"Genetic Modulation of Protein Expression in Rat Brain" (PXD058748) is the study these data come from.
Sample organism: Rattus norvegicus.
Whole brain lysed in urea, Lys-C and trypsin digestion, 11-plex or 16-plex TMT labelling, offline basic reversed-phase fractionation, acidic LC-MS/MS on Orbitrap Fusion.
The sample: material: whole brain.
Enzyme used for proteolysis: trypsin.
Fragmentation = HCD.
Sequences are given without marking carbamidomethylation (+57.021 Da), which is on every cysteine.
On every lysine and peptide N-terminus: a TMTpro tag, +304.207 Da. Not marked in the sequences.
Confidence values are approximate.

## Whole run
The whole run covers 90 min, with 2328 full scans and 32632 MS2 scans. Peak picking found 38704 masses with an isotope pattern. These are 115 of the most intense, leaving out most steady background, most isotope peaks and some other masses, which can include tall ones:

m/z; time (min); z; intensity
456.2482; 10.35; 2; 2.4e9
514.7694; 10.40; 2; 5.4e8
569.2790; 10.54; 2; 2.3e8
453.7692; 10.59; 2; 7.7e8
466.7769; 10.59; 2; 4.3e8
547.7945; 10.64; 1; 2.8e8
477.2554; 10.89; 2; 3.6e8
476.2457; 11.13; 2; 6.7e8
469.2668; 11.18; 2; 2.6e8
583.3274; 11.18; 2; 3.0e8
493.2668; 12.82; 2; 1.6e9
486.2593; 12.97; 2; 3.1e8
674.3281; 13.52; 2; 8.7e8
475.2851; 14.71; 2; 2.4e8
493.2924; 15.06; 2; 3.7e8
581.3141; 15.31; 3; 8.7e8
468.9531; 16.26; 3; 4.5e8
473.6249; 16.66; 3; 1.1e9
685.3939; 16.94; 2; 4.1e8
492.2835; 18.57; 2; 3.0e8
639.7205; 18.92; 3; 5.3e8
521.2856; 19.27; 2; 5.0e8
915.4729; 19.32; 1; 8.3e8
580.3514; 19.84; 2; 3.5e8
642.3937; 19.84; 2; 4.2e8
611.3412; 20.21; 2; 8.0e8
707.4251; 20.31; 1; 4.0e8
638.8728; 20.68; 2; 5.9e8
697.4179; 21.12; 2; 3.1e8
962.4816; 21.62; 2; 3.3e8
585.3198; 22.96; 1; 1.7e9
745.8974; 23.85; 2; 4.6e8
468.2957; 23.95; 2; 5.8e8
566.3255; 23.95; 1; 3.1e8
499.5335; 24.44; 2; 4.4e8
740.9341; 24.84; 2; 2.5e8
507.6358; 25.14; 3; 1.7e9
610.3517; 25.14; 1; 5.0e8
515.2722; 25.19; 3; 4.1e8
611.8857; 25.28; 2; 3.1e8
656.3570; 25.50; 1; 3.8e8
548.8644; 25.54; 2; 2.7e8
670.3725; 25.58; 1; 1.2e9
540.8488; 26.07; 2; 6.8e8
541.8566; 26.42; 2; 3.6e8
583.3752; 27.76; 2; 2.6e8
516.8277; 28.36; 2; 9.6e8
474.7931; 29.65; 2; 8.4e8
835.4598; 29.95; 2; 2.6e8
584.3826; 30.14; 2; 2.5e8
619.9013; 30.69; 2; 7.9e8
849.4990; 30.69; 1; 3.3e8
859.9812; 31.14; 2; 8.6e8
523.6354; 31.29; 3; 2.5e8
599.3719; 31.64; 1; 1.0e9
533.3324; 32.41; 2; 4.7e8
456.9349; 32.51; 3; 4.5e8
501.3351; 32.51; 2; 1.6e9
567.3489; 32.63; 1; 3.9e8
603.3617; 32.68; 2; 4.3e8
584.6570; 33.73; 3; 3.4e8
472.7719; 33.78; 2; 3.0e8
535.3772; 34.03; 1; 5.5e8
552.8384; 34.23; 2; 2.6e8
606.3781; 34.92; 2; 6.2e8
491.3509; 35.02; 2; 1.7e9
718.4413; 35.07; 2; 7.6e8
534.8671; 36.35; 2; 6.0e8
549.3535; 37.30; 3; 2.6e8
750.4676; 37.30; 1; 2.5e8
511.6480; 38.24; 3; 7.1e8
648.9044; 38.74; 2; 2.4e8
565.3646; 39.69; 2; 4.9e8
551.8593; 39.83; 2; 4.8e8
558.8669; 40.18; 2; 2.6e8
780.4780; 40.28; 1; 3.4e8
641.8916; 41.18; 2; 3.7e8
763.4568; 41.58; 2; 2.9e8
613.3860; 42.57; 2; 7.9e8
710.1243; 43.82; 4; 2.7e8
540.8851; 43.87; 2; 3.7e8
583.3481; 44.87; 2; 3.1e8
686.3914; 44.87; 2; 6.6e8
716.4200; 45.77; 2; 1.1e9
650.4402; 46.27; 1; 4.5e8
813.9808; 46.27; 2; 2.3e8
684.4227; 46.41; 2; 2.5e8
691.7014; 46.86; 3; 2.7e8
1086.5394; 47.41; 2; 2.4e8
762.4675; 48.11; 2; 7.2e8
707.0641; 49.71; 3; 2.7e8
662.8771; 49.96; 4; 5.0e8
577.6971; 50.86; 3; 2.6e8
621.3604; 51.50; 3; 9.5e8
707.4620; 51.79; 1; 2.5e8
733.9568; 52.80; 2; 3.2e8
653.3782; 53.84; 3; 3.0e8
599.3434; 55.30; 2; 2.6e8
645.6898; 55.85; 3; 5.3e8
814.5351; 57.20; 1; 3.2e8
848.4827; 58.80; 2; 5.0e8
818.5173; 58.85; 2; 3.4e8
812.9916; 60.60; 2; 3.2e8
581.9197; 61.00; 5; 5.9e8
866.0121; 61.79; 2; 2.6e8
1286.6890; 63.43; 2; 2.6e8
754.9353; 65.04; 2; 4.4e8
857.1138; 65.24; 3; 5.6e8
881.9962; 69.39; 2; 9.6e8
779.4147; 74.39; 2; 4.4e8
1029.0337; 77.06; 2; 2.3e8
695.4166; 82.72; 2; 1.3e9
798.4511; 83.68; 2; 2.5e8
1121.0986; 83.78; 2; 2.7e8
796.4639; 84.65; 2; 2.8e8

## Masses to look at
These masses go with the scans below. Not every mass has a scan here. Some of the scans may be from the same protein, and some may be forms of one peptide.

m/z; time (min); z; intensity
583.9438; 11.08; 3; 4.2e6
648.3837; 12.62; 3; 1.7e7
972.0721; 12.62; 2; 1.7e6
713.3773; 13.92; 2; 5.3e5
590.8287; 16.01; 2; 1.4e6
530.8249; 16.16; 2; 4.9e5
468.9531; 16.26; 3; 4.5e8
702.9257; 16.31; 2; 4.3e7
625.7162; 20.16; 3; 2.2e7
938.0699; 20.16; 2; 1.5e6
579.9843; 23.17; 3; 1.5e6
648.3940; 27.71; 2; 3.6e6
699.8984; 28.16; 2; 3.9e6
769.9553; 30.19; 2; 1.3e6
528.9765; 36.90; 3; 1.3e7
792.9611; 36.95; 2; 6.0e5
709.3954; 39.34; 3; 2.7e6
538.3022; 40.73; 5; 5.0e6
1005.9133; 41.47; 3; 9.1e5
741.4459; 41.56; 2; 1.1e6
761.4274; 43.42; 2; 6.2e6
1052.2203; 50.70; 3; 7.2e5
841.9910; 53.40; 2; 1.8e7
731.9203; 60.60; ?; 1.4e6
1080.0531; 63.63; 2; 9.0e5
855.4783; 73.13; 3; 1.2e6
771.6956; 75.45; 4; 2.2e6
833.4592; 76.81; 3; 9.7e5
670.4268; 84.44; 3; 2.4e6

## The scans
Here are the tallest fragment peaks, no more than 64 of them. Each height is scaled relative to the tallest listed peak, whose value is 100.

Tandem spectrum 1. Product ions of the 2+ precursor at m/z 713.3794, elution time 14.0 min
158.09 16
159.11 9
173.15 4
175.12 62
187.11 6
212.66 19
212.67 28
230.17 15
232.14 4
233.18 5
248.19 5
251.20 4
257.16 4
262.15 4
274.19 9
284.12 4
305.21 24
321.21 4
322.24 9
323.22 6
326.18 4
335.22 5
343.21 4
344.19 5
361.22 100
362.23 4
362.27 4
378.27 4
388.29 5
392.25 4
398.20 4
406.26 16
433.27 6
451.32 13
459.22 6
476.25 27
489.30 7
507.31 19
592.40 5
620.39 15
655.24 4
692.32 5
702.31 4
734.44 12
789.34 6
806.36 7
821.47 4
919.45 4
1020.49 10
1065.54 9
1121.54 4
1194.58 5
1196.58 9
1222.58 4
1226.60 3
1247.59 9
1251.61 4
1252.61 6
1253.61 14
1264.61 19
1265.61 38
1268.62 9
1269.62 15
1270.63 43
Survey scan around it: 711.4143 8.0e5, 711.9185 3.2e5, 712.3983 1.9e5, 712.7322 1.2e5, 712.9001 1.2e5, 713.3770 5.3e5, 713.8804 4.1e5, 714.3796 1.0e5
Putative peptide: TTINSEDSVR
Match confidence: 0.99
Interpreted peaks:
175.12 → y1 +R
274.19 → y2 +V
361.22 → y3 +S
476.25 → y4 +D
692.32 → y6 +SE
806.36 → y7 +N
919.45 → y8 +I
1020.49 → y9 +T
406.26 → b1 +T
507.31 → b2 +T
620.39 → b3 +I
734.44 → b4 +N
821.47 → b5 +S
1065.54 → b7 +ED
158.09 → y1-NH3
257.16 → y2-NH3
343.21 → y3-H2O
344.19 → y3-NH3
459.22 → y4-NH3
789.34 → y7-NH3
489.30 → b2-H2O
378.27 → a1
592.40 → a3
159.11 → int(SV-CO)
187.11 → int(SV)
305.21 → whole tag

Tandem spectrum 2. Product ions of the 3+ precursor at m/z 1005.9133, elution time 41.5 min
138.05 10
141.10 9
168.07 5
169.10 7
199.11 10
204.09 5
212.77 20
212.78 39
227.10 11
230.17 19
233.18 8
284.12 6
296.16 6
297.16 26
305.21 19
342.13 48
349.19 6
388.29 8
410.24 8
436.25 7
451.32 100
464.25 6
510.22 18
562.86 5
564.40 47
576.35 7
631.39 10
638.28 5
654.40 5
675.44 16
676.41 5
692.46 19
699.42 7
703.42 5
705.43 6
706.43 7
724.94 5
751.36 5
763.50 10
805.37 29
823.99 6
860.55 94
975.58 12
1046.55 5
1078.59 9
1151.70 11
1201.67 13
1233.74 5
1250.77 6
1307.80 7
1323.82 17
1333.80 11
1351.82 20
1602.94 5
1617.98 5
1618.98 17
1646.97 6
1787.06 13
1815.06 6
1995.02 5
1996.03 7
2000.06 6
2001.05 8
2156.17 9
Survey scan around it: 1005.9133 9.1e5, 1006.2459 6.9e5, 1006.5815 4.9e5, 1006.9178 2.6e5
Putative peptide: KREEVTPPTPAPEDPAQLK
Match confidence: 0.99
Interpreted peaks:
451.32 → y1 +K
564.40 → y2 +L
692.46 → y3 +Q
763.50 → y4 +A
860.55 → y5 +P
975.58 → y6 +D
1201.67 → y8 +PE
1151.70 → b4
576.35 → b4^2
1250.77 → b5 +V
1351.82 → b6 +T
676.41 → b6^2
724.94 → b7^2 +P
1646.97 → b9 +PT
823.99 → b9^2
1815.06 → b11 +PA
2156.17 → b14 +PED
1078.59 → b14^2
675.44 → y3-NH3
1233.74 → b5-NH3
1333.80 → b6-H2O
1323.82 → a6
1618.98 → a9
1787.06 → a11
141.10 → int(PA-CO)
169.10 → int(PA)
199.11 → int(TP)
227.10 → int(PE)
284.12 → int(DPA)
296.16 → int(TPP)
297.16 → int(PAQ)
342.13 → int(PED)
410.24 → int(PAQL)
464.25 → int(PPTPA)
510.22 → int(PAPED)
638.28 → int(PEDPAQ)
305.21 → whole tag

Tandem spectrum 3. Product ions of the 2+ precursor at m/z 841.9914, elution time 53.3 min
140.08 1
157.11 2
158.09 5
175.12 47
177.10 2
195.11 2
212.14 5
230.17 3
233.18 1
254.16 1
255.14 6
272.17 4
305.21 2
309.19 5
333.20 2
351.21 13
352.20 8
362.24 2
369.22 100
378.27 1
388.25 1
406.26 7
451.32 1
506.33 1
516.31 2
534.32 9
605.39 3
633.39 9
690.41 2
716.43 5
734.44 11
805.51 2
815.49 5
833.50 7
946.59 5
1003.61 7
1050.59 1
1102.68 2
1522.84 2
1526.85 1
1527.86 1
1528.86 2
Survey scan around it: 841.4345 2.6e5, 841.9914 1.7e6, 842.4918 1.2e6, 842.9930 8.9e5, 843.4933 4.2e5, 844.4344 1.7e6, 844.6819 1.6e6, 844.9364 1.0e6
Putative peptide: TQVTVLGVPDPPR
Match confidence: 0.99
Interpreted peaks:
175.12 → y1 +R
272.17 → y2 +P
369.22 → y3 +P
1050.59 → y10
406.26 → b1 +T
534.32 → b2 +Q
633.39 → b3 +V
734.44 → b4 +T
833.50 → b5 +V
946.59 → b6 +L
1003.61 → b7 +G
1102.68 → b8 +V
157.11 → y1-H2O
158.09 → y1-NH3
254.16 → y2-H2O
255.14 → y2-NH3
351.21 → y3-H2O
352.20 → y3-NH3
516.31 → b2-H2O
716.43 → b4-H2O
815.49 → b5-H2O
378.27 → a1
506.33 → a2
605.39 → a3
805.51 → a5
195.11 → int(PP)
305.21 → whole tag

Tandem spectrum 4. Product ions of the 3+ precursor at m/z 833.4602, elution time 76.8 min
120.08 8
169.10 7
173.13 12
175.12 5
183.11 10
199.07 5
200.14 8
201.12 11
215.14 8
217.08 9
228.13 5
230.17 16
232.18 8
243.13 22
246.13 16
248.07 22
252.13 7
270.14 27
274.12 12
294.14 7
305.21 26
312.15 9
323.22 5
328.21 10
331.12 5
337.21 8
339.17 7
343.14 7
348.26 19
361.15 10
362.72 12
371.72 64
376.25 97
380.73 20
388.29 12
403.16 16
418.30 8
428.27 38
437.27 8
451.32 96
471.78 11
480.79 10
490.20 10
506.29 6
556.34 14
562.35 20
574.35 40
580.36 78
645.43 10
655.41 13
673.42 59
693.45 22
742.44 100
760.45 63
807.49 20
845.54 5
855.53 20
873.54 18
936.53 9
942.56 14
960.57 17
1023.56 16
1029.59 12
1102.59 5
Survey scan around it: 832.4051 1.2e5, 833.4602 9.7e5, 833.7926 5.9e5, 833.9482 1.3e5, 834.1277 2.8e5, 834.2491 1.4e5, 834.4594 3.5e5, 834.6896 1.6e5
Putative peptide: APTVSISCLELSENLEK
Match confidence: 0.99
Interpreted peaks:
451.32 → y1 +K
580.36 → y2 +E
693.45 → y3 +L
807.49 → y4 +N
936.53 → y5 +E
1023.56 → y6 +S
376.25 → b1 +A
574.35 → b3 +PT
673.42 → b4 +V
760.45 → b5 +S
873.54 → b6 +I
960.57 → b7 +S
562.35 → y2-H2O
556.34 → b3-H2O
655.41 → b4-H2O
742.44 → b5-H2O
855.53 → b6-H2O
942.56 → b7-H2O
1102.59 → b8-H2O
348.26 → a1
645.43 → a4
845.54 → a6
173.13 → int(TV-CO)
183.11 → int(TV-H2O)
199.07 → int(SE-H2O)
200.14 → int(NL-CO)
201.12 → int(TV)
215.14 → int(LE-CO)
217.08 → int(SE)
228.13 → int(NL)
243.13 → int(LE)
246.13 → int(CL-CO)
248.07 → int(SC)
274.12 → int(CL)
331.12 → int(SEN)
343.14 → int(ISC-H2O)
361.15 → int(ISC)
403.16 → int(CLE)
490.20 → int(SCLE)
305.21 → whole tag

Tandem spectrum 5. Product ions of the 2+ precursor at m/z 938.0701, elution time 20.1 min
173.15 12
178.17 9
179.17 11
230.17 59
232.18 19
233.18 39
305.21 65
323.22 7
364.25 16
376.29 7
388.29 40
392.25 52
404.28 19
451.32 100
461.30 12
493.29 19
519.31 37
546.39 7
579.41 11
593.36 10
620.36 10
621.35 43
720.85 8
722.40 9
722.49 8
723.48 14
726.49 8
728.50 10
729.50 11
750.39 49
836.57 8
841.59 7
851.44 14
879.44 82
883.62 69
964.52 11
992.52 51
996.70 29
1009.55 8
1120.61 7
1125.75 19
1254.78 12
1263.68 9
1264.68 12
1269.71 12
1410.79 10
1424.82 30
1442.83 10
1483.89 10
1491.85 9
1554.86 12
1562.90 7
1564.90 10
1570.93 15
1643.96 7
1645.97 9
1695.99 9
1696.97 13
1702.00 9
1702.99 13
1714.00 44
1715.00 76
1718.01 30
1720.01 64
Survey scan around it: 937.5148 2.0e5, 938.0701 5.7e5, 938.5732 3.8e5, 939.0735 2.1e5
Putative peptide: STAGEEIKK
Match confidence: 0.99
Interpreted peaks:
451.32 → y1 +K
883.62 → y2 +K
996.70 → y3 +I
1125.75 → y4 +E
1254.78 → y5 +E
1483.89 → y8 +TAG
392.25 → b1 +S
493.29 → b2 +T
621.35 → b4 +AG
750.39 → b5 +E
879.44 → b6 +E
992.52 → b7 +I
1424.82 → b8 +K
364.25 → a1
593.36 → a4
722.40 → a5
851.44 → a6
964.52 → a7
305.21 → whole tag

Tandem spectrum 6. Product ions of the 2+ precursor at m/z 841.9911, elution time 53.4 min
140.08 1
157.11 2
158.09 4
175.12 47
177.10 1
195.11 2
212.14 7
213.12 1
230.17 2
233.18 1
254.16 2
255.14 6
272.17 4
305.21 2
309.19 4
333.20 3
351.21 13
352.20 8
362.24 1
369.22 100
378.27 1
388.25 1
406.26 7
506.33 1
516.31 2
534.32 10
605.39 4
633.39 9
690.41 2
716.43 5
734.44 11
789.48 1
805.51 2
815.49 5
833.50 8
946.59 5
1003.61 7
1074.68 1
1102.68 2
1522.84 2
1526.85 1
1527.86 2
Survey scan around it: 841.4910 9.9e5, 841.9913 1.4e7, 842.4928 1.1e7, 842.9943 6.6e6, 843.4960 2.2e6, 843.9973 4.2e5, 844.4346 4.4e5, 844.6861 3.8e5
The same precursor as scan 3 and at about the same time. Recurring here: scan 3's b4, b5, b6, b7, b8, y1, y2 and y3.
Putative peptide: TQVTVLGVPDPPR
Match confidence: 0.99
Interpreted peaks:
175.12 → y1 +R
272.17 → y2 +P
369.22 → y3 +P
406.26 → b1 +T
534.32 → b2 +Q
633.39 → b3 +V
734.44 → b4 +T
833.50 → b5 +V
946.59 → b6 +L
1003.61 → b7 +G
1102.68 → b8 +V
157.11 → y1-H2O
158.09 → y1-NH3
254.16 → y2-H2O
255.14 → y2-NH3
351.21 → y3-H2O
352.20 → y3-NH3
516.31 → b2-H2O
716.43 → b4-H2O
815.49 → b5-H2O
378.27 → a1
506.33 → a2
605.39 → a3
805.51 → a5
1074.68 → a8
195.11 → int(PP)
305.21 → whole tag

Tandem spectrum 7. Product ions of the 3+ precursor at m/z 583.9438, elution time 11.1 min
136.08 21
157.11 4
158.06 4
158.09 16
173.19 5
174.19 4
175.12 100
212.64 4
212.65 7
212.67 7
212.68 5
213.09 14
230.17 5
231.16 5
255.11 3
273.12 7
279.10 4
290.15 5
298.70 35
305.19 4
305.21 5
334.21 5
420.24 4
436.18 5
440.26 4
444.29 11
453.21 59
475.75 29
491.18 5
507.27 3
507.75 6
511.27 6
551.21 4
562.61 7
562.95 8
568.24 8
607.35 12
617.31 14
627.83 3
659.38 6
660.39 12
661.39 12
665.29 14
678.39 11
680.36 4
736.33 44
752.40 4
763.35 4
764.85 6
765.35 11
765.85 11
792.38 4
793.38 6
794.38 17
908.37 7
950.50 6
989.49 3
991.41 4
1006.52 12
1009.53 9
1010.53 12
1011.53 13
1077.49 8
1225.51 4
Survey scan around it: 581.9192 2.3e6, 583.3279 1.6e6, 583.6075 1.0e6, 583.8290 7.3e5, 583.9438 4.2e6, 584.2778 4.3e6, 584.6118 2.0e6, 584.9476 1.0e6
Putative peptide: RYAM[+15.9949]GDAPDYDR
Match confidence: 0.99
Interpreted peaks:
175.12 → y1 +R
290.15 → y2 +D
453.21 → y3 +Y
568.24 → y4 +D
665.29 → y5 +P
736.33 → y6 +A
908.37 → y8 +GD
231.16 → b1^2 +R
507.75 → b6^2
157.11 → y1-H2O
158.09 → y1-NH3
273.12 → y2-NH3
436.18 → y3-NH3
551.21 → y4-NH3
991.41 → y9-CH4SO
1225.51 → y11-CH4SO
607.35 → b2-NH3
678.39 → b3-NH3
950.50 → b6-CH4SO
562.61 → parent-CH4SO^3
213.09 → int(PD)
279.10 → int(DY)
491.18 → int(PDYD)
136.08 → Imm-Y
305.21 → whole tag
562.95 → parent-CH4SO^3 iso1

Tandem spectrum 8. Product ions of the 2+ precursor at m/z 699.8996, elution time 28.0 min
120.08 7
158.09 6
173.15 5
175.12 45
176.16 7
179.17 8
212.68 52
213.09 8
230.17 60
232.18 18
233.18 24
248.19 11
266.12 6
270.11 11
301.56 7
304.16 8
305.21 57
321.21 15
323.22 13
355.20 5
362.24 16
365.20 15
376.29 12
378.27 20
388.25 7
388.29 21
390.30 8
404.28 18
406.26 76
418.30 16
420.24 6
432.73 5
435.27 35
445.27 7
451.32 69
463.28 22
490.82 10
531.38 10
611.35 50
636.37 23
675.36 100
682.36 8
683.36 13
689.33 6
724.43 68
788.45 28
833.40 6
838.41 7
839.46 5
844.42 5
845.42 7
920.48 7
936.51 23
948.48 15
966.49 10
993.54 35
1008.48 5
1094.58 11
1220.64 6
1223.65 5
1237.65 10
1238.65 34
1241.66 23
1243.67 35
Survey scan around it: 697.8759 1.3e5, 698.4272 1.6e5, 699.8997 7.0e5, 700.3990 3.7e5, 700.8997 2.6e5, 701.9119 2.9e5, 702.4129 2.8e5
Putative peptide: TGPDLCK
Match confidence: 0.99
Interpreted peaks:
451.32 → y1 +K
611.35 → y2 +C
724.43 → y3 +L
839.46 → y4 +D
936.51 → y5 +P
993.54 → y6 +G
406.26 → b1 +T
463.28 → b2 +G
675.36 → b4 +PD
788.45 → b5 +L
948.48 → b6 +C
445.27 → b2-H2O
378.27 → a1
920.48 → a6
213.09 → int(PD)
270.11 → int(GPD)
305.21 → whole tag

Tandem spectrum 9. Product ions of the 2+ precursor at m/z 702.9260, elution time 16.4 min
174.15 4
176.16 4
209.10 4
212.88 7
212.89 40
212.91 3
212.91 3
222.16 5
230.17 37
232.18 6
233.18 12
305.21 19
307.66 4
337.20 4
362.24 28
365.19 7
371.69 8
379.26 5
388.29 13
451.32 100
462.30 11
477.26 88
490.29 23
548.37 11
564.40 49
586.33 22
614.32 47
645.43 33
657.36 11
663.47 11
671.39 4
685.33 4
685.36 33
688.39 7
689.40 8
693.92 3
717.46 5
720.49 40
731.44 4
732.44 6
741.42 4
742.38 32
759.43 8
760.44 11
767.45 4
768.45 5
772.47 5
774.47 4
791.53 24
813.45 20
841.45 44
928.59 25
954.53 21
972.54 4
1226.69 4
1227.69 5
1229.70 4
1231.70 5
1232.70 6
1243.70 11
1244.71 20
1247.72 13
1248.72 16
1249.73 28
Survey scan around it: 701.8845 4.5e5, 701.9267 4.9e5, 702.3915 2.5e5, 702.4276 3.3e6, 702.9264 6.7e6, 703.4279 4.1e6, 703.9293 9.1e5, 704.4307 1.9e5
Putative peptide: GDHAGVLK
Match confidence: 0.99
Interpreted peaks:
451.32 → y1 +K
564.40 → y2 +L
663.47 → y3 +V
720.49 → y4 +G
791.53 → y5 +A
928.59 → y6 +H
362.24 → b1 +G
477.26 → b2 +D
614.32 → b3 +H
685.36 → b4 +A
742.38 → b5 +G
371.69 → b5^2
841.45 → b6 +V
954.53 → b7 +L
586.33 → a3
657.36 → a4
813.45 → a6
693.92 → parent-H2O^2
209.10 → int(HA)
365.19 → int(HAGV)
305.21 → whole tag

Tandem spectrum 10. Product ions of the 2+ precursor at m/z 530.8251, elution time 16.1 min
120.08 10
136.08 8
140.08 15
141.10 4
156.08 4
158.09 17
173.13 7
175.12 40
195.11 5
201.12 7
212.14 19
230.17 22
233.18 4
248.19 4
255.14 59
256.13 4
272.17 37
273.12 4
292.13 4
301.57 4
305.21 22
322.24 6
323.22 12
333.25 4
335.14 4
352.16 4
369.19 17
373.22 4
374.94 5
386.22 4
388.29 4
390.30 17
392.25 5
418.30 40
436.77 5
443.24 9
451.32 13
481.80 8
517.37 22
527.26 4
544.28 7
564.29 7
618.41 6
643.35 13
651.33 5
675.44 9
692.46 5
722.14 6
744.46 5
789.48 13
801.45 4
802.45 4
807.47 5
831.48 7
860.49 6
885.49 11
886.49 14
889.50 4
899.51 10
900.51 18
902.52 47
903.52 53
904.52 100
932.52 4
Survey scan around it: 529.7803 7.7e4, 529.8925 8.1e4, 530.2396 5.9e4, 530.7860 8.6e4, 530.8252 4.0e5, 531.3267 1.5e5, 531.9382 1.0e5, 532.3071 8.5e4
Putative peptide: IVTGNPR
Match confidence: 0.50
Alternatives: LVTGNPR (0.50)
I/L variants: identical fragment masses.
Interpreted peaks for the first candidate:
175.12 → y1 +R
272.17 → y2 +P
386.22 → y3 +N
443.24 → y4 +G
544.28 → y5 +T
643.35 → y6 +V
418.30 → b1 +I
517.37 → b2 +V
618.41 → b3 +T
675.44 → b4 +G
789.48 → b5 +N
158.09 → y1-NH3
255.14 → y2-NH3
369.19 → y3-NH3
527.26 → y5-NH3
390.30 → a1
273.12 → int(TGN)
305.21 → whole tag

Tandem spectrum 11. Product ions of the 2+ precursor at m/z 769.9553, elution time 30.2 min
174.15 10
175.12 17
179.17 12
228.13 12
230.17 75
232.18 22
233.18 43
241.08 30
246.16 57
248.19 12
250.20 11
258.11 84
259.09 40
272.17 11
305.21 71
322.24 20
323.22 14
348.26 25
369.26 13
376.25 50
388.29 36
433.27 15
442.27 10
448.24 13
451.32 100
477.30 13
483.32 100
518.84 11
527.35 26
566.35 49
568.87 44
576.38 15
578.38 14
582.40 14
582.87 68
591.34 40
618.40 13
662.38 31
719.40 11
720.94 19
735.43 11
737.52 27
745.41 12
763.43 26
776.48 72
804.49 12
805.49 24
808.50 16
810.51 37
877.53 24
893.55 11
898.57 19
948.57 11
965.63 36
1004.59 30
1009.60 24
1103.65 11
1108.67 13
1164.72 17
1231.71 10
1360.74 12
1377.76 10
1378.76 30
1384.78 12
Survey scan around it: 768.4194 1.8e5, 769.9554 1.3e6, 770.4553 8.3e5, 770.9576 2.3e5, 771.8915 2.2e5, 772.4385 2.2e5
Putative peptide: ATNATPLDK
Match confidence: 0.99
Interpreted peaks:
451.32 → y1 +K
566.35 → y2 +D
776.48 → y4 +PL
877.53 → y5 +T
948.57 → y6 +A
376.25 → b1 +A
477.30 → b2 +T
591.34 → b3 +N
662.38 → b4 +A
763.43 → b5 +T
745.41 → b5-H2O
348.26 → a1
735.43 → a5
305.21 → whole tag

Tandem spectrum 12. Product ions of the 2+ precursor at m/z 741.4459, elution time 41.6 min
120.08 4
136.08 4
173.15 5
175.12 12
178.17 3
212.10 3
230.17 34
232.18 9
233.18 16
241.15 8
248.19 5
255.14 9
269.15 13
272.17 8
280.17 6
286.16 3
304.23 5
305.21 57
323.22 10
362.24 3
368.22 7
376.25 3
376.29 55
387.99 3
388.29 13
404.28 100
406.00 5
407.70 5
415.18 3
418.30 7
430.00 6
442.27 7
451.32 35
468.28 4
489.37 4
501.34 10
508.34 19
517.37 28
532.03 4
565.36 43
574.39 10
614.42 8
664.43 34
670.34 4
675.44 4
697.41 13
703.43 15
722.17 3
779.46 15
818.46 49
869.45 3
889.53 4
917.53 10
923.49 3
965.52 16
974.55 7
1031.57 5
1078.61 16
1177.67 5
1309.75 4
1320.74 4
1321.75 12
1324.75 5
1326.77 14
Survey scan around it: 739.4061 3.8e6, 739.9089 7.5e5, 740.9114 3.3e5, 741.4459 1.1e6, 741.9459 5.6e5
Putative peptide: VLGEDVGGK
Match confidence: 0.99
Interpreted peaks:
451.32 → y1 +K
508.34 → y2 +G
565.36 → y3 +G
664.43 → y4 +V
779.46 → y5 +D
965.52 → y7 +GE
1078.61 → y8 +L
404.28 → b1 +V
517.37 → b2 +L
574.39 → b3 +G
703.43 → b4 +E
818.46 → b5 +D
917.53 → b6 +V
974.55 → b7 +G
1031.57 → b8 +G
376.29 → a1
489.37 → a2
675.44 → a4
889.53 → a6
415.18 → int(LGED)
305.21 → whole tag

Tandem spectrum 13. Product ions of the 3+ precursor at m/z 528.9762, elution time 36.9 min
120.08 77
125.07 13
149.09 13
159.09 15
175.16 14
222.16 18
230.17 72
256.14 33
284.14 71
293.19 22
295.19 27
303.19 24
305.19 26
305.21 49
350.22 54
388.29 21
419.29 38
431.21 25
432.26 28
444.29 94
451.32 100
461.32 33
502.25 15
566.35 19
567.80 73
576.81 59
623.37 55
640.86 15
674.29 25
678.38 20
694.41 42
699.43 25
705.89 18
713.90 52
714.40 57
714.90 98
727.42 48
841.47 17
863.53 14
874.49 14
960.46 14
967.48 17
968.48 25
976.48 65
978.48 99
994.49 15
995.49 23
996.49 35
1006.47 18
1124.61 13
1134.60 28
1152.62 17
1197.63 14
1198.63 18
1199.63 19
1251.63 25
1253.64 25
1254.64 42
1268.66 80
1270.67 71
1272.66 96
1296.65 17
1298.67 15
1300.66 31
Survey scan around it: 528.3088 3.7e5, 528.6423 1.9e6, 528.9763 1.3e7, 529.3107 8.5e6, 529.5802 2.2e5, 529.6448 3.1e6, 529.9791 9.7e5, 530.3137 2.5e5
Putative peptide: RPWFAGDK
Match confidence: 0.99
Interpreted peaks:
451.32 → y1 +K
566.35 → y2 +D
623.37 → y3 +G
694.41 → y4 +A
841.47 → y5 +F
1124.61 → y7 +PW
461.32 → b1 +R
1134.60 → b7
567.80 → b7^2
727.42 → b3-NH3
874.49 → b4-NH3
431.21 → int(PWF)
502.25 → int(PWFA)
674.29 → int(PWFAGD)
120.08 → Imm-F
159.09 → Imm-W
305.21 → whole tag

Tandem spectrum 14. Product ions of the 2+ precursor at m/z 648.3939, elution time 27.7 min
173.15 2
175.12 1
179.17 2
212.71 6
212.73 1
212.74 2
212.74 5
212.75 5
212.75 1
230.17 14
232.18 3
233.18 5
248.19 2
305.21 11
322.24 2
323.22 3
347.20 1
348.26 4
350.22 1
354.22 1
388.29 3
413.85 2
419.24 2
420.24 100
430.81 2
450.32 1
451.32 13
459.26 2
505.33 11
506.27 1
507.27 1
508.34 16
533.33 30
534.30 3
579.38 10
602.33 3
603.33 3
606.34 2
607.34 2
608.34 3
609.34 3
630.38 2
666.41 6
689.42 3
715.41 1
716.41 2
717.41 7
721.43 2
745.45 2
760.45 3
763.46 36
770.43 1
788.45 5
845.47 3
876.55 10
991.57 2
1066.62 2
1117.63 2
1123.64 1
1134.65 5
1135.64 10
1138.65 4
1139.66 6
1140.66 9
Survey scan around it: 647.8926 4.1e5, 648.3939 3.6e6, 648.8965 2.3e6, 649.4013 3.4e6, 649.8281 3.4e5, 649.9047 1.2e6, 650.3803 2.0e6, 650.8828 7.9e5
Putative peptide: DLPSAGK
Match confidence: 0.99
Interpreted peaks:
451.32 → y1 +K
508.34 → y2 +G
579.38 → y3 +A
666.41 → y4 +S
763.46 → y5 +P
876.55 → y6 +L
420.24 → b1 +D
533.33 → b2 +L
630.38 → b3 +P
717.41 → b4 +S
788.45 → b5 +A
845.47 → b6 +G
745.45 → y5-H2O
770.43 → b5-H2O
505.33 → a2
689.42 → a4
760.45 → a5
305.21 → whole tag

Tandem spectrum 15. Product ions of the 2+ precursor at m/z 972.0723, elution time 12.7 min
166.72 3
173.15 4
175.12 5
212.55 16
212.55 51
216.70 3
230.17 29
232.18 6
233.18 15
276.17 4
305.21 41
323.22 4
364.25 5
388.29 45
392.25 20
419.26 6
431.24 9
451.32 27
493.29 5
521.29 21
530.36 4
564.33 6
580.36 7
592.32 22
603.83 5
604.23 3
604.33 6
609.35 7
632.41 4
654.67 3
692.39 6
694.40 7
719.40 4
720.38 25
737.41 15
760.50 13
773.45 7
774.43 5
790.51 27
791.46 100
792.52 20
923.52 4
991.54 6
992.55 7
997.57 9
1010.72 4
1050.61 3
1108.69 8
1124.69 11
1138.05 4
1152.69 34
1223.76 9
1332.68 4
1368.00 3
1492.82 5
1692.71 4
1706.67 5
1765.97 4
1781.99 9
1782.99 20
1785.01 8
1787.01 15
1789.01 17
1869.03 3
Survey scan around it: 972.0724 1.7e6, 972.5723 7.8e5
Putative peptide: SEAQKPNEK
Match confidence: 0.99
Interpreted peaks:
451.32 → y1 +K
580.36 → y2 +E
694.40 → y3 +N
791.46 → y4 +P
1223.76 → y5 +K
392.25 → b1 +S
521.29 → b2 +E
592.32 → b3 +A
720.38 → b4 +Q
1152.69 → b5 +K
1492.82 → b8 +PNE
773.45 → y4-H2O
774.43 → y4-NH3
364.25 → a1
493.29 → a2
564.33 → a3
692.39 → a4
1124.69 → a5
632.41 → int(AQK)
305.21 → whole tag

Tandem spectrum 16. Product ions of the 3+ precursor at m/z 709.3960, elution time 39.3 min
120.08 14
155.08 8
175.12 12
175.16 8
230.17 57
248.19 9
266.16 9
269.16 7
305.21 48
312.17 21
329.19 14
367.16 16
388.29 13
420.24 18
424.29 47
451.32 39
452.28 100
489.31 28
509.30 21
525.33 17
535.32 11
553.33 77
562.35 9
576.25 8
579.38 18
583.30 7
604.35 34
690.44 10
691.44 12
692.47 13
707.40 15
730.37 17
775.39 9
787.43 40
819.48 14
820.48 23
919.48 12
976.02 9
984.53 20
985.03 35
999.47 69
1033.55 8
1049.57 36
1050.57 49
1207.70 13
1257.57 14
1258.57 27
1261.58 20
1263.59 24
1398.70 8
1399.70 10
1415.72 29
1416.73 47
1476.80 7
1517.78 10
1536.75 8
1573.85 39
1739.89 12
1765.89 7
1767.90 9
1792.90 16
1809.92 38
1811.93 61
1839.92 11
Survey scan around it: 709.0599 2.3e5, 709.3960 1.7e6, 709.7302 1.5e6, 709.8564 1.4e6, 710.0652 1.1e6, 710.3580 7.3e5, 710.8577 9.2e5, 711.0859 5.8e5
Putative peptide: FTPGPDTEERLQK
Match confidence: 0.99
Interpreted peaks:
451.32 → y1 +K
579.38 → y2 +Q
692.47 → y3 +L
489.31 → y5^2 +ER
1207.70 → y7 +TE
604.35 → y7^2
1476.80 → y10 +GPD
1573.85 → y11 +P
787.43 → y11^2
452.28 → b1 +F
553.33 → b2 +T
707.40 → b4 +PG
919.48 → b6 +PD
562.35 → y2-NH3
535.32 → b2-H2O
424.29 → a1
525.33 → a2
367.16 → int(PGPD)
120.08 → Imm-F
305.21 → whole tag
Probable co-eluting peptide: DYFISCPGR/2 at m/z 709.86, with y1 175.12, y3 329.19, y5 576.25, b2 583.30, b3 730.37, y8 999.47

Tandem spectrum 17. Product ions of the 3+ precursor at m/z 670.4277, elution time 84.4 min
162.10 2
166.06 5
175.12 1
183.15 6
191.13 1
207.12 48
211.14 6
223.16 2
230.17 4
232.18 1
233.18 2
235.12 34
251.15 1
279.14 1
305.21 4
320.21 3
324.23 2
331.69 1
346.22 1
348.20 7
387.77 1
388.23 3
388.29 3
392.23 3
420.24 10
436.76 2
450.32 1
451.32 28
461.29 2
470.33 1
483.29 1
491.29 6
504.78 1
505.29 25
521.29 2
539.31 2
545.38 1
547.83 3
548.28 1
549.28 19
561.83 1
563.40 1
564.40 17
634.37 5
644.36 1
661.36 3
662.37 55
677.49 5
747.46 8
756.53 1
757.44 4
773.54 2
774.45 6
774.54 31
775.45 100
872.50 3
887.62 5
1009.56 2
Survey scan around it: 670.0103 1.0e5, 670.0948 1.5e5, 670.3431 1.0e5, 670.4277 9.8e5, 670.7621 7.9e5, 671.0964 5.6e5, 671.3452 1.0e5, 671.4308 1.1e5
Putative peptide: DELLPHILPLLK
Match confidence: 0.99
Interpreted peaks:
451.32 → y1 +K
564.40 → y2 +L
677.49 → y3 +L
774.54 → y4 +P
387.77 → y4^2
887.62 → y5 +L
420.24 → b1 +D
549.28 → b2 +E
662.37 → b3 +L
775.45 → b4 +L
872.50 → b5 +P
1009.56 → b6 +H
505.29 → b6^2
561.83 → b7^2 +I
756.53 → y4-H2O
644.36 → b3-H2O
757.44 → b4-H2O
521.29 → a2
634.37 → a3
747.46 → a4
183.15 → int(LP-CO)
207.12 → int(PH-CO)
211.14 → int(LP)
223.16 → int(HI-CO)
235.12 → int(PH)
251.15 → int(HI)
324.23 → int(LLP)
348.20 → int(LPH)
461.29 → int(LLPH)
305.21 → whole tag

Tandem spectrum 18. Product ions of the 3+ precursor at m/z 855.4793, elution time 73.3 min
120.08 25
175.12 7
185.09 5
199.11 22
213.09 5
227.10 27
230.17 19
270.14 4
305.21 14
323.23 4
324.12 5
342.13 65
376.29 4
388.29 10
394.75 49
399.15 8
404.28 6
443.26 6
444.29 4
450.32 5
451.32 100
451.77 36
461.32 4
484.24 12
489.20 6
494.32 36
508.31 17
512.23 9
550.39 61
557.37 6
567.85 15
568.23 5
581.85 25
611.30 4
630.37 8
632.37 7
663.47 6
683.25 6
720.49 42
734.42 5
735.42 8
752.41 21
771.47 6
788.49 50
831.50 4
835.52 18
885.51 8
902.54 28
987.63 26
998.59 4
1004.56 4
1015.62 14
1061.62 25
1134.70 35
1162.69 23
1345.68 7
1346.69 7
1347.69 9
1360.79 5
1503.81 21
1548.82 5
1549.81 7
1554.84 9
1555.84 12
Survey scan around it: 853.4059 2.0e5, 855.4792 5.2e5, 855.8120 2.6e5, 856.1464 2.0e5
Putative peptide: RLVDNIFPEDPEDGLVK
Match confidence: 0.99
Interpreted peaks:
451.32 → y1 +K
550.39 → y2 +V
663.47 → y3 +L
720.49 → y4 +G
835.52 → y5 +D
1061.62 → y7 +PE
1549.81 → y11
461.32 → b1 +R
788.49 → b4 +LVD
394.75 → b4^2
902.54 → b5 +N
451.77 → b5^2
1015.62 → b6 +I
508.31 → b6^2
1162.69 → b7 +F
581.85 → b7^2
630.37 → b8^2 +P
1503.81 → b10 +ED
752.41 → b10^2
557.37 → b2-NH3
771.47 → b4-NH3
885.51 → b5-NH3
443.26 → b5-NH3^2
998.59 → b6-NH3
987.63 → a6
1134.70 → a7
185.09 → int(DP-CO)
199.11 → int(PE-CO)
213.09 → int(DP)
227.10 → int(PE)
324.12 → int(PED-H2O)
342.13 → int(PED)
399.15 → int(PEDG)
489.20 → int(FPED)
512.23 → int(PEDGL)
568.23 → int(PEDPE)
611.30 → int(PEDGLV)
683.25 → int(PEDPED)
120.08 → Imm-F
305.21 → whole tag

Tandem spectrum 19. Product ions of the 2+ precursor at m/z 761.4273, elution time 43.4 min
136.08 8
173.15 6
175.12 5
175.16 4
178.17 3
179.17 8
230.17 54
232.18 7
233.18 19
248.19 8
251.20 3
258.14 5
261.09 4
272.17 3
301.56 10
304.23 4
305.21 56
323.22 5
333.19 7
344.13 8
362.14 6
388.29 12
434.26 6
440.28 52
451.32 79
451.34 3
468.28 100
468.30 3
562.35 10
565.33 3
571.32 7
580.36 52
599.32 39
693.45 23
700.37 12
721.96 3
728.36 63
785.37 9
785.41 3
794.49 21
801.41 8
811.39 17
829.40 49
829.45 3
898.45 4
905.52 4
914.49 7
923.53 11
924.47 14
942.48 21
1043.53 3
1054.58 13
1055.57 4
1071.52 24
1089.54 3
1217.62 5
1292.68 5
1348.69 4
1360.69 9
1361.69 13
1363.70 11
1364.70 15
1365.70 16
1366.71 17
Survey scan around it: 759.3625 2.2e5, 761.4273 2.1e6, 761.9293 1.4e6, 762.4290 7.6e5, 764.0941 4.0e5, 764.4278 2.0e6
Putative peptide: YMETIEK
Match confidence: 0.99
Interpreted peaks:
451.32 → y1 +K
580.36 → y2 +E
693.45 → y3 +I
794.49 → y4 +T
1054.58 → y6 +ME
468.28 → b1 +Y
599.32 → b2 +M
728.36 → b3 +E
829.40 → b4 +T
562.35 → y2-H2O
905.52 → y5-H2O
811.39 → b4-H2O
924.47 → b5-H2O
440.28 → a1
571.32 → a2
700.37 → a3
261.09 → int(ME)
344.13 → int(MET-H2O)
362.14 → int(MET)
136.08 → Imm-Y
305.21 → whole tag

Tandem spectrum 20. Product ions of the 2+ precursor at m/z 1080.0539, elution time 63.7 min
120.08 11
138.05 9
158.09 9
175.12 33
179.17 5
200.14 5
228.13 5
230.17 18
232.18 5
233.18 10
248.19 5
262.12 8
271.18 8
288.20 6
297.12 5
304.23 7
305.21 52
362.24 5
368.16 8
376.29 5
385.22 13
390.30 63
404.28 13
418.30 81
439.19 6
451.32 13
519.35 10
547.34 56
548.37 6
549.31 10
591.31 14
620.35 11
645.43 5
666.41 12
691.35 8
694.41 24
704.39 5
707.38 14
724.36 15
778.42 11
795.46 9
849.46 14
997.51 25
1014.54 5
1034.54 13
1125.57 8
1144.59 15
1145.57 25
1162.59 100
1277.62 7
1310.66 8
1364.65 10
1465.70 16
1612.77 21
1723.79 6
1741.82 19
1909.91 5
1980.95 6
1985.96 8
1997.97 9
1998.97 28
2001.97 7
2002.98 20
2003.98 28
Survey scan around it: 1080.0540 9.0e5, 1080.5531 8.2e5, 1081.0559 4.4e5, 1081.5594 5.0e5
Putative peptide: IEFTSDQGQAASAFNIR
Match confidence: 0.99
Interpreted peaks:
175.12 → y1 +R
288.20 → y2 +I
549.31 → y4 +FN
620.35 → y5 +A
707.38 → y6 +S
778.42 → y7 +A
849.46 → y8 +A
1034.54 → y10 +GQ
1162.59 → y11 +Q
1277.62 → y12 +D
1364.65 → y13 +S
1465.70 → y14 +T
1612.77 → y15 +F
1741.82 → y16 +E
418.30 → b1 +I
547.34 → b2 +E
694.41 → b3 +F
795.46 → b4 +T
997.51 → b6 +SD
1125.57 → b7 +Q
1310.66 → b9 +GQ
158.09 → y1-NH3
271.18 → y2-NH3
385.22 → y3-NH3
1144.59 → y11-H2O
1145.57 → y11-NH3
1723.79 → y16-H2O
390.30 → a1
519.35 → a2
666.41 → a3
200.14 → int(NI-CO)
228.13 → int(NI)
262.12 → int(FN)
120.08 → Imm-F
305.21 → whole tag

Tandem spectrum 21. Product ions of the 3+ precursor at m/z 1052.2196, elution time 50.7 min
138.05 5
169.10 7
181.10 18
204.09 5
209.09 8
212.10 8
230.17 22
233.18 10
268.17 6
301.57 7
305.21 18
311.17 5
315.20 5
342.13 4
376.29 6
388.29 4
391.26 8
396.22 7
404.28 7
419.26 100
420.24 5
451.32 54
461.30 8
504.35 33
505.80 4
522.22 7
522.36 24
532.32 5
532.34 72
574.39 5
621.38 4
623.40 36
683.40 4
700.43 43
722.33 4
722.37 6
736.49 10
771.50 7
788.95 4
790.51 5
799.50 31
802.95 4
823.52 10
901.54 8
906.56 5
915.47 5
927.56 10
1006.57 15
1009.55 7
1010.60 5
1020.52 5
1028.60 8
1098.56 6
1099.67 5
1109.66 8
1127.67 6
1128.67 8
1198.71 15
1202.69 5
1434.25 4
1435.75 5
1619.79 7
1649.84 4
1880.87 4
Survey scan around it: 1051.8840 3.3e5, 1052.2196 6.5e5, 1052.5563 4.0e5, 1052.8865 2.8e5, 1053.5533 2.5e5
Putative peptide: NLPAVQTVAPM[+15.9949]PEDSAENM[+15.9949]SITAK
Match confidence: 0.90
Interpreted peaks:
451.32 → y1 +K
522.36 → y2 +A
623.40 → y3 +T
736.49 → y4 +I
823.52 → y5 +S
419.26 → b1 +N
532.34 → b2 +L
700.43 → b4 +PA
799.50 → b5 +V
927.56 → b6 +Q
1028.60 → b7 +T
1127.67 → b8 +V
1198.71 → b9 +A
906.56 → y6-CH4SO
683.40 → b4-NH3
1010.60 → b7-H2O
1109.66 → b8-H2O
391.26 → a1
504.35 → a2
771.50 → a5
1099.67 → a8
169.10 → int(PA)
268.17 → int(PAV)
342.13 → int(PED)
396.22 → int(PAVQ)
305.21 → whole tag
1128.67 → b8 iso1

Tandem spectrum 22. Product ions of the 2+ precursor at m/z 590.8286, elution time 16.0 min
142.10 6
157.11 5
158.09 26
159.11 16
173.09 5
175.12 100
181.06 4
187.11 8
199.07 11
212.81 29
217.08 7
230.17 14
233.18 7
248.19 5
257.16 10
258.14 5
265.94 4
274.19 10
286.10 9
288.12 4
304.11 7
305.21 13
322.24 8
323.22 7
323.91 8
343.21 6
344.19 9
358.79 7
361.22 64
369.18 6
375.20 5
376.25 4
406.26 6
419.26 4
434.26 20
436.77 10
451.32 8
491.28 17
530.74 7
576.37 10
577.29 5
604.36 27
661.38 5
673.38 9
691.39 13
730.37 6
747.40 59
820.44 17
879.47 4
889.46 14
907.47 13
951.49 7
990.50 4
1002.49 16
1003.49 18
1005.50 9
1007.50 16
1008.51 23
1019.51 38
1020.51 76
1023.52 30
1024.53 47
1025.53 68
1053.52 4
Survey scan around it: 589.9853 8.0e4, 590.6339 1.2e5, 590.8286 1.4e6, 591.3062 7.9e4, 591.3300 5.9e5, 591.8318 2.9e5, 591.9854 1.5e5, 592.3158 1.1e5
Putative peptide: EGLSESVR
Match confidence: 0.99
Interpreted peaks:
175.12 → y1 +R
274.19 → y2 +V
361.22 → y3 +S
577.29 → y5 +SE
747.40 → y7 +GL
434.26 → b1 +E
491.28 → b2 +G
604.36 → b3 +L
691.39 → b4 +S
820.44 → b5 +E
907.47 → b6 +S
157.11 → y1-H2O
158.09 → y1-NH3
257.16 → y2-NH3
343.21 → y3-H2O
344.19 → y3-NH3
730.37 → y7-NH3
673.38 → b4-H2O
889.46 → b6-H2O
406.26 → a1
576.37 → a3
879.47 → a6
159.11 → int(SV-CO)
187.11 → int(SV)
199.07 → int(SE-H2O)
217.08 → int(SE)
258.14 → int(GLS)
286.10 → int(SES-H2O)
304.11 → int(SES)
305.21 → whole tag

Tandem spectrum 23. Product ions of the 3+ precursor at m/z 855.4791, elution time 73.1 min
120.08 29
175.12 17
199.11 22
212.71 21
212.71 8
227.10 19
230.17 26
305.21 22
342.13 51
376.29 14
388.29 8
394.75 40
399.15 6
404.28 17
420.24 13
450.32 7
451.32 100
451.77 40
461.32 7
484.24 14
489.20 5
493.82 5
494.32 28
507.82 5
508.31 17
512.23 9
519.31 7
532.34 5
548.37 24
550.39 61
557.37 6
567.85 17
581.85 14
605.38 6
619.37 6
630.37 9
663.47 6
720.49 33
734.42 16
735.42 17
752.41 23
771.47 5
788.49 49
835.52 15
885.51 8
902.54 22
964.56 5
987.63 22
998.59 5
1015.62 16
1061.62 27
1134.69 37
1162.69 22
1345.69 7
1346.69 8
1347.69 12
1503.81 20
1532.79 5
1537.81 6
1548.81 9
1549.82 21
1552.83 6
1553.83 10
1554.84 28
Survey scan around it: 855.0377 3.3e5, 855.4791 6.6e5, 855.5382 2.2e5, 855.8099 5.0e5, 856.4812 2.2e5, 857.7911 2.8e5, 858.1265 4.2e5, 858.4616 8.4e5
Same precursor as scan 18 and at about the same time. The peaks in common include scan 18's b10, b10^2, y1, y2, y3, y4, y5 and y7.
Putative peptide: RLVDNIFPEDPEDGLVK
Match confidence: 0.99
Interpreted peaks:
451.32 → y1 +K
550.39 → y2 +V
663.47 → y3 +L
720.49 → y4 +G
835.52 → y5 +D
964.56 → y6 +E
1061.62 → y7 +P
461.32 → b1 +R
788.49 → b4 +LVD
394.75 → b4^2
902.54 → b5 +N
451.77 → b5^2
1015.62 → b6 +I
508.31 → b6^2
1162.69 → b7 +F
581.85 → b7^2
630.37 → b8^2 +P
1503.81 → b10 +ED
752.41 → b10^2
1532.79 → y11-NH3
557.37 → b2-NH3
771.47 → b4-NH3
885.51 → b5-NH3
998.59 → b6-NH3
987.63 → a6
1134.69 → a7
199.11 → int(PE-CO)
227.10 → int(PE)
342.13 → int(PED)
399.15 → int(PEDG)
489.20 → int(FPED)
512.23 → int(PEDGL)
120.08 → Imm-F
305.21 → whole tag

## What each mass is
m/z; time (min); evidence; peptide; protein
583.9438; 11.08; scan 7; RYAM[+15.9949]GDAPDYDR; Gstm1
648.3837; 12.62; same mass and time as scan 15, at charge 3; SEAQKPNEK; Hyou1
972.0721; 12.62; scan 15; SEAQKPNEK; Hyou1
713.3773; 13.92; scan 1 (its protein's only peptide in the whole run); TTINSEDSVR; Heatr5a (rests on one peptide)
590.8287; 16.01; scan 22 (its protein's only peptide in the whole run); EGLSESVR; Ulk3 (rests on one peptide)
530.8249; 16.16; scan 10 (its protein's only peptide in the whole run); IVTGNPR (I or L uncertain); Slit1 (or a close relative) (rests on one peptide)
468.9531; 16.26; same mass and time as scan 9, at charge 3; GDHAGVLK; Fscn1
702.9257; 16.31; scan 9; GDHAGVLK; Fscn1
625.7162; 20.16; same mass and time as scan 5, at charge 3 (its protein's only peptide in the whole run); STAGEEIKK; Sh3kbp1 (rests on one peptide)
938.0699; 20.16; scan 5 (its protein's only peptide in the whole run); STAGEEIKK; Sh3kbp1 (rests on one peptide)
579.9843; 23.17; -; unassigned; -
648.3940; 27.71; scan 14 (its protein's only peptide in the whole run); DLPSAGK; Tyrosine-protein kinase (Q2PYT3) (rests on one peptide)
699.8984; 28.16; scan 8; TGPDLCK; a variant or close relative of Vcan
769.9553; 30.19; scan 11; ATNATPLDK; Med1
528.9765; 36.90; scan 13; RPWFAGDK; Gstm1 (or a close relative)
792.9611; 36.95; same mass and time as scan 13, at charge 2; RPWFAGDK; Gstm1 (or a close relative)
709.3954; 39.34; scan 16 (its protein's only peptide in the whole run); FTPGPDTEERLQK; Thtpa (rests on one peptide)
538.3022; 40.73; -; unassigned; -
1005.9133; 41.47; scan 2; KREEVTPPTPAPEDPAQLK; Mtdh
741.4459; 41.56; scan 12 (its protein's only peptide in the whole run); VLGEDVGGK; Tmem234 (rests on one peptide)
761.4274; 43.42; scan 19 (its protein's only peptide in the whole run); YMETIEK; Ppp1r21 (rests on one peptide)
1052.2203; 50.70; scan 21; NLPAVQTVAPM[+15.9949]PEDSAENM[+15.9949]SITAK; Nbea
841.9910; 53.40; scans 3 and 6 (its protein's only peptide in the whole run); TQVTVLGVPDPPR; Chl1 (rests on one peptide)
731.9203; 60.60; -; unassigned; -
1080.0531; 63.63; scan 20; IEFTSDQGQAASAFNIR; Sez6l
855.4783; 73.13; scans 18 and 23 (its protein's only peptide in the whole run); RLVDNIFPEDPEDGLVK; Efr3b (rests on one peptide)
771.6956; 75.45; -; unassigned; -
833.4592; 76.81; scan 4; APTVSISCLELSENLEK; Slc30a1
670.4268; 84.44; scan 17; DELLPHILPLLK; Tnpo1

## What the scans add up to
- Scans 7 and 13: 2 peptides of Glutathione S-transferase Mu 1 (Gstm1, P04905). These scans cover residues 32-43 and 145-152 of its 218 residues. 1 of the peptides could also come from a close relative.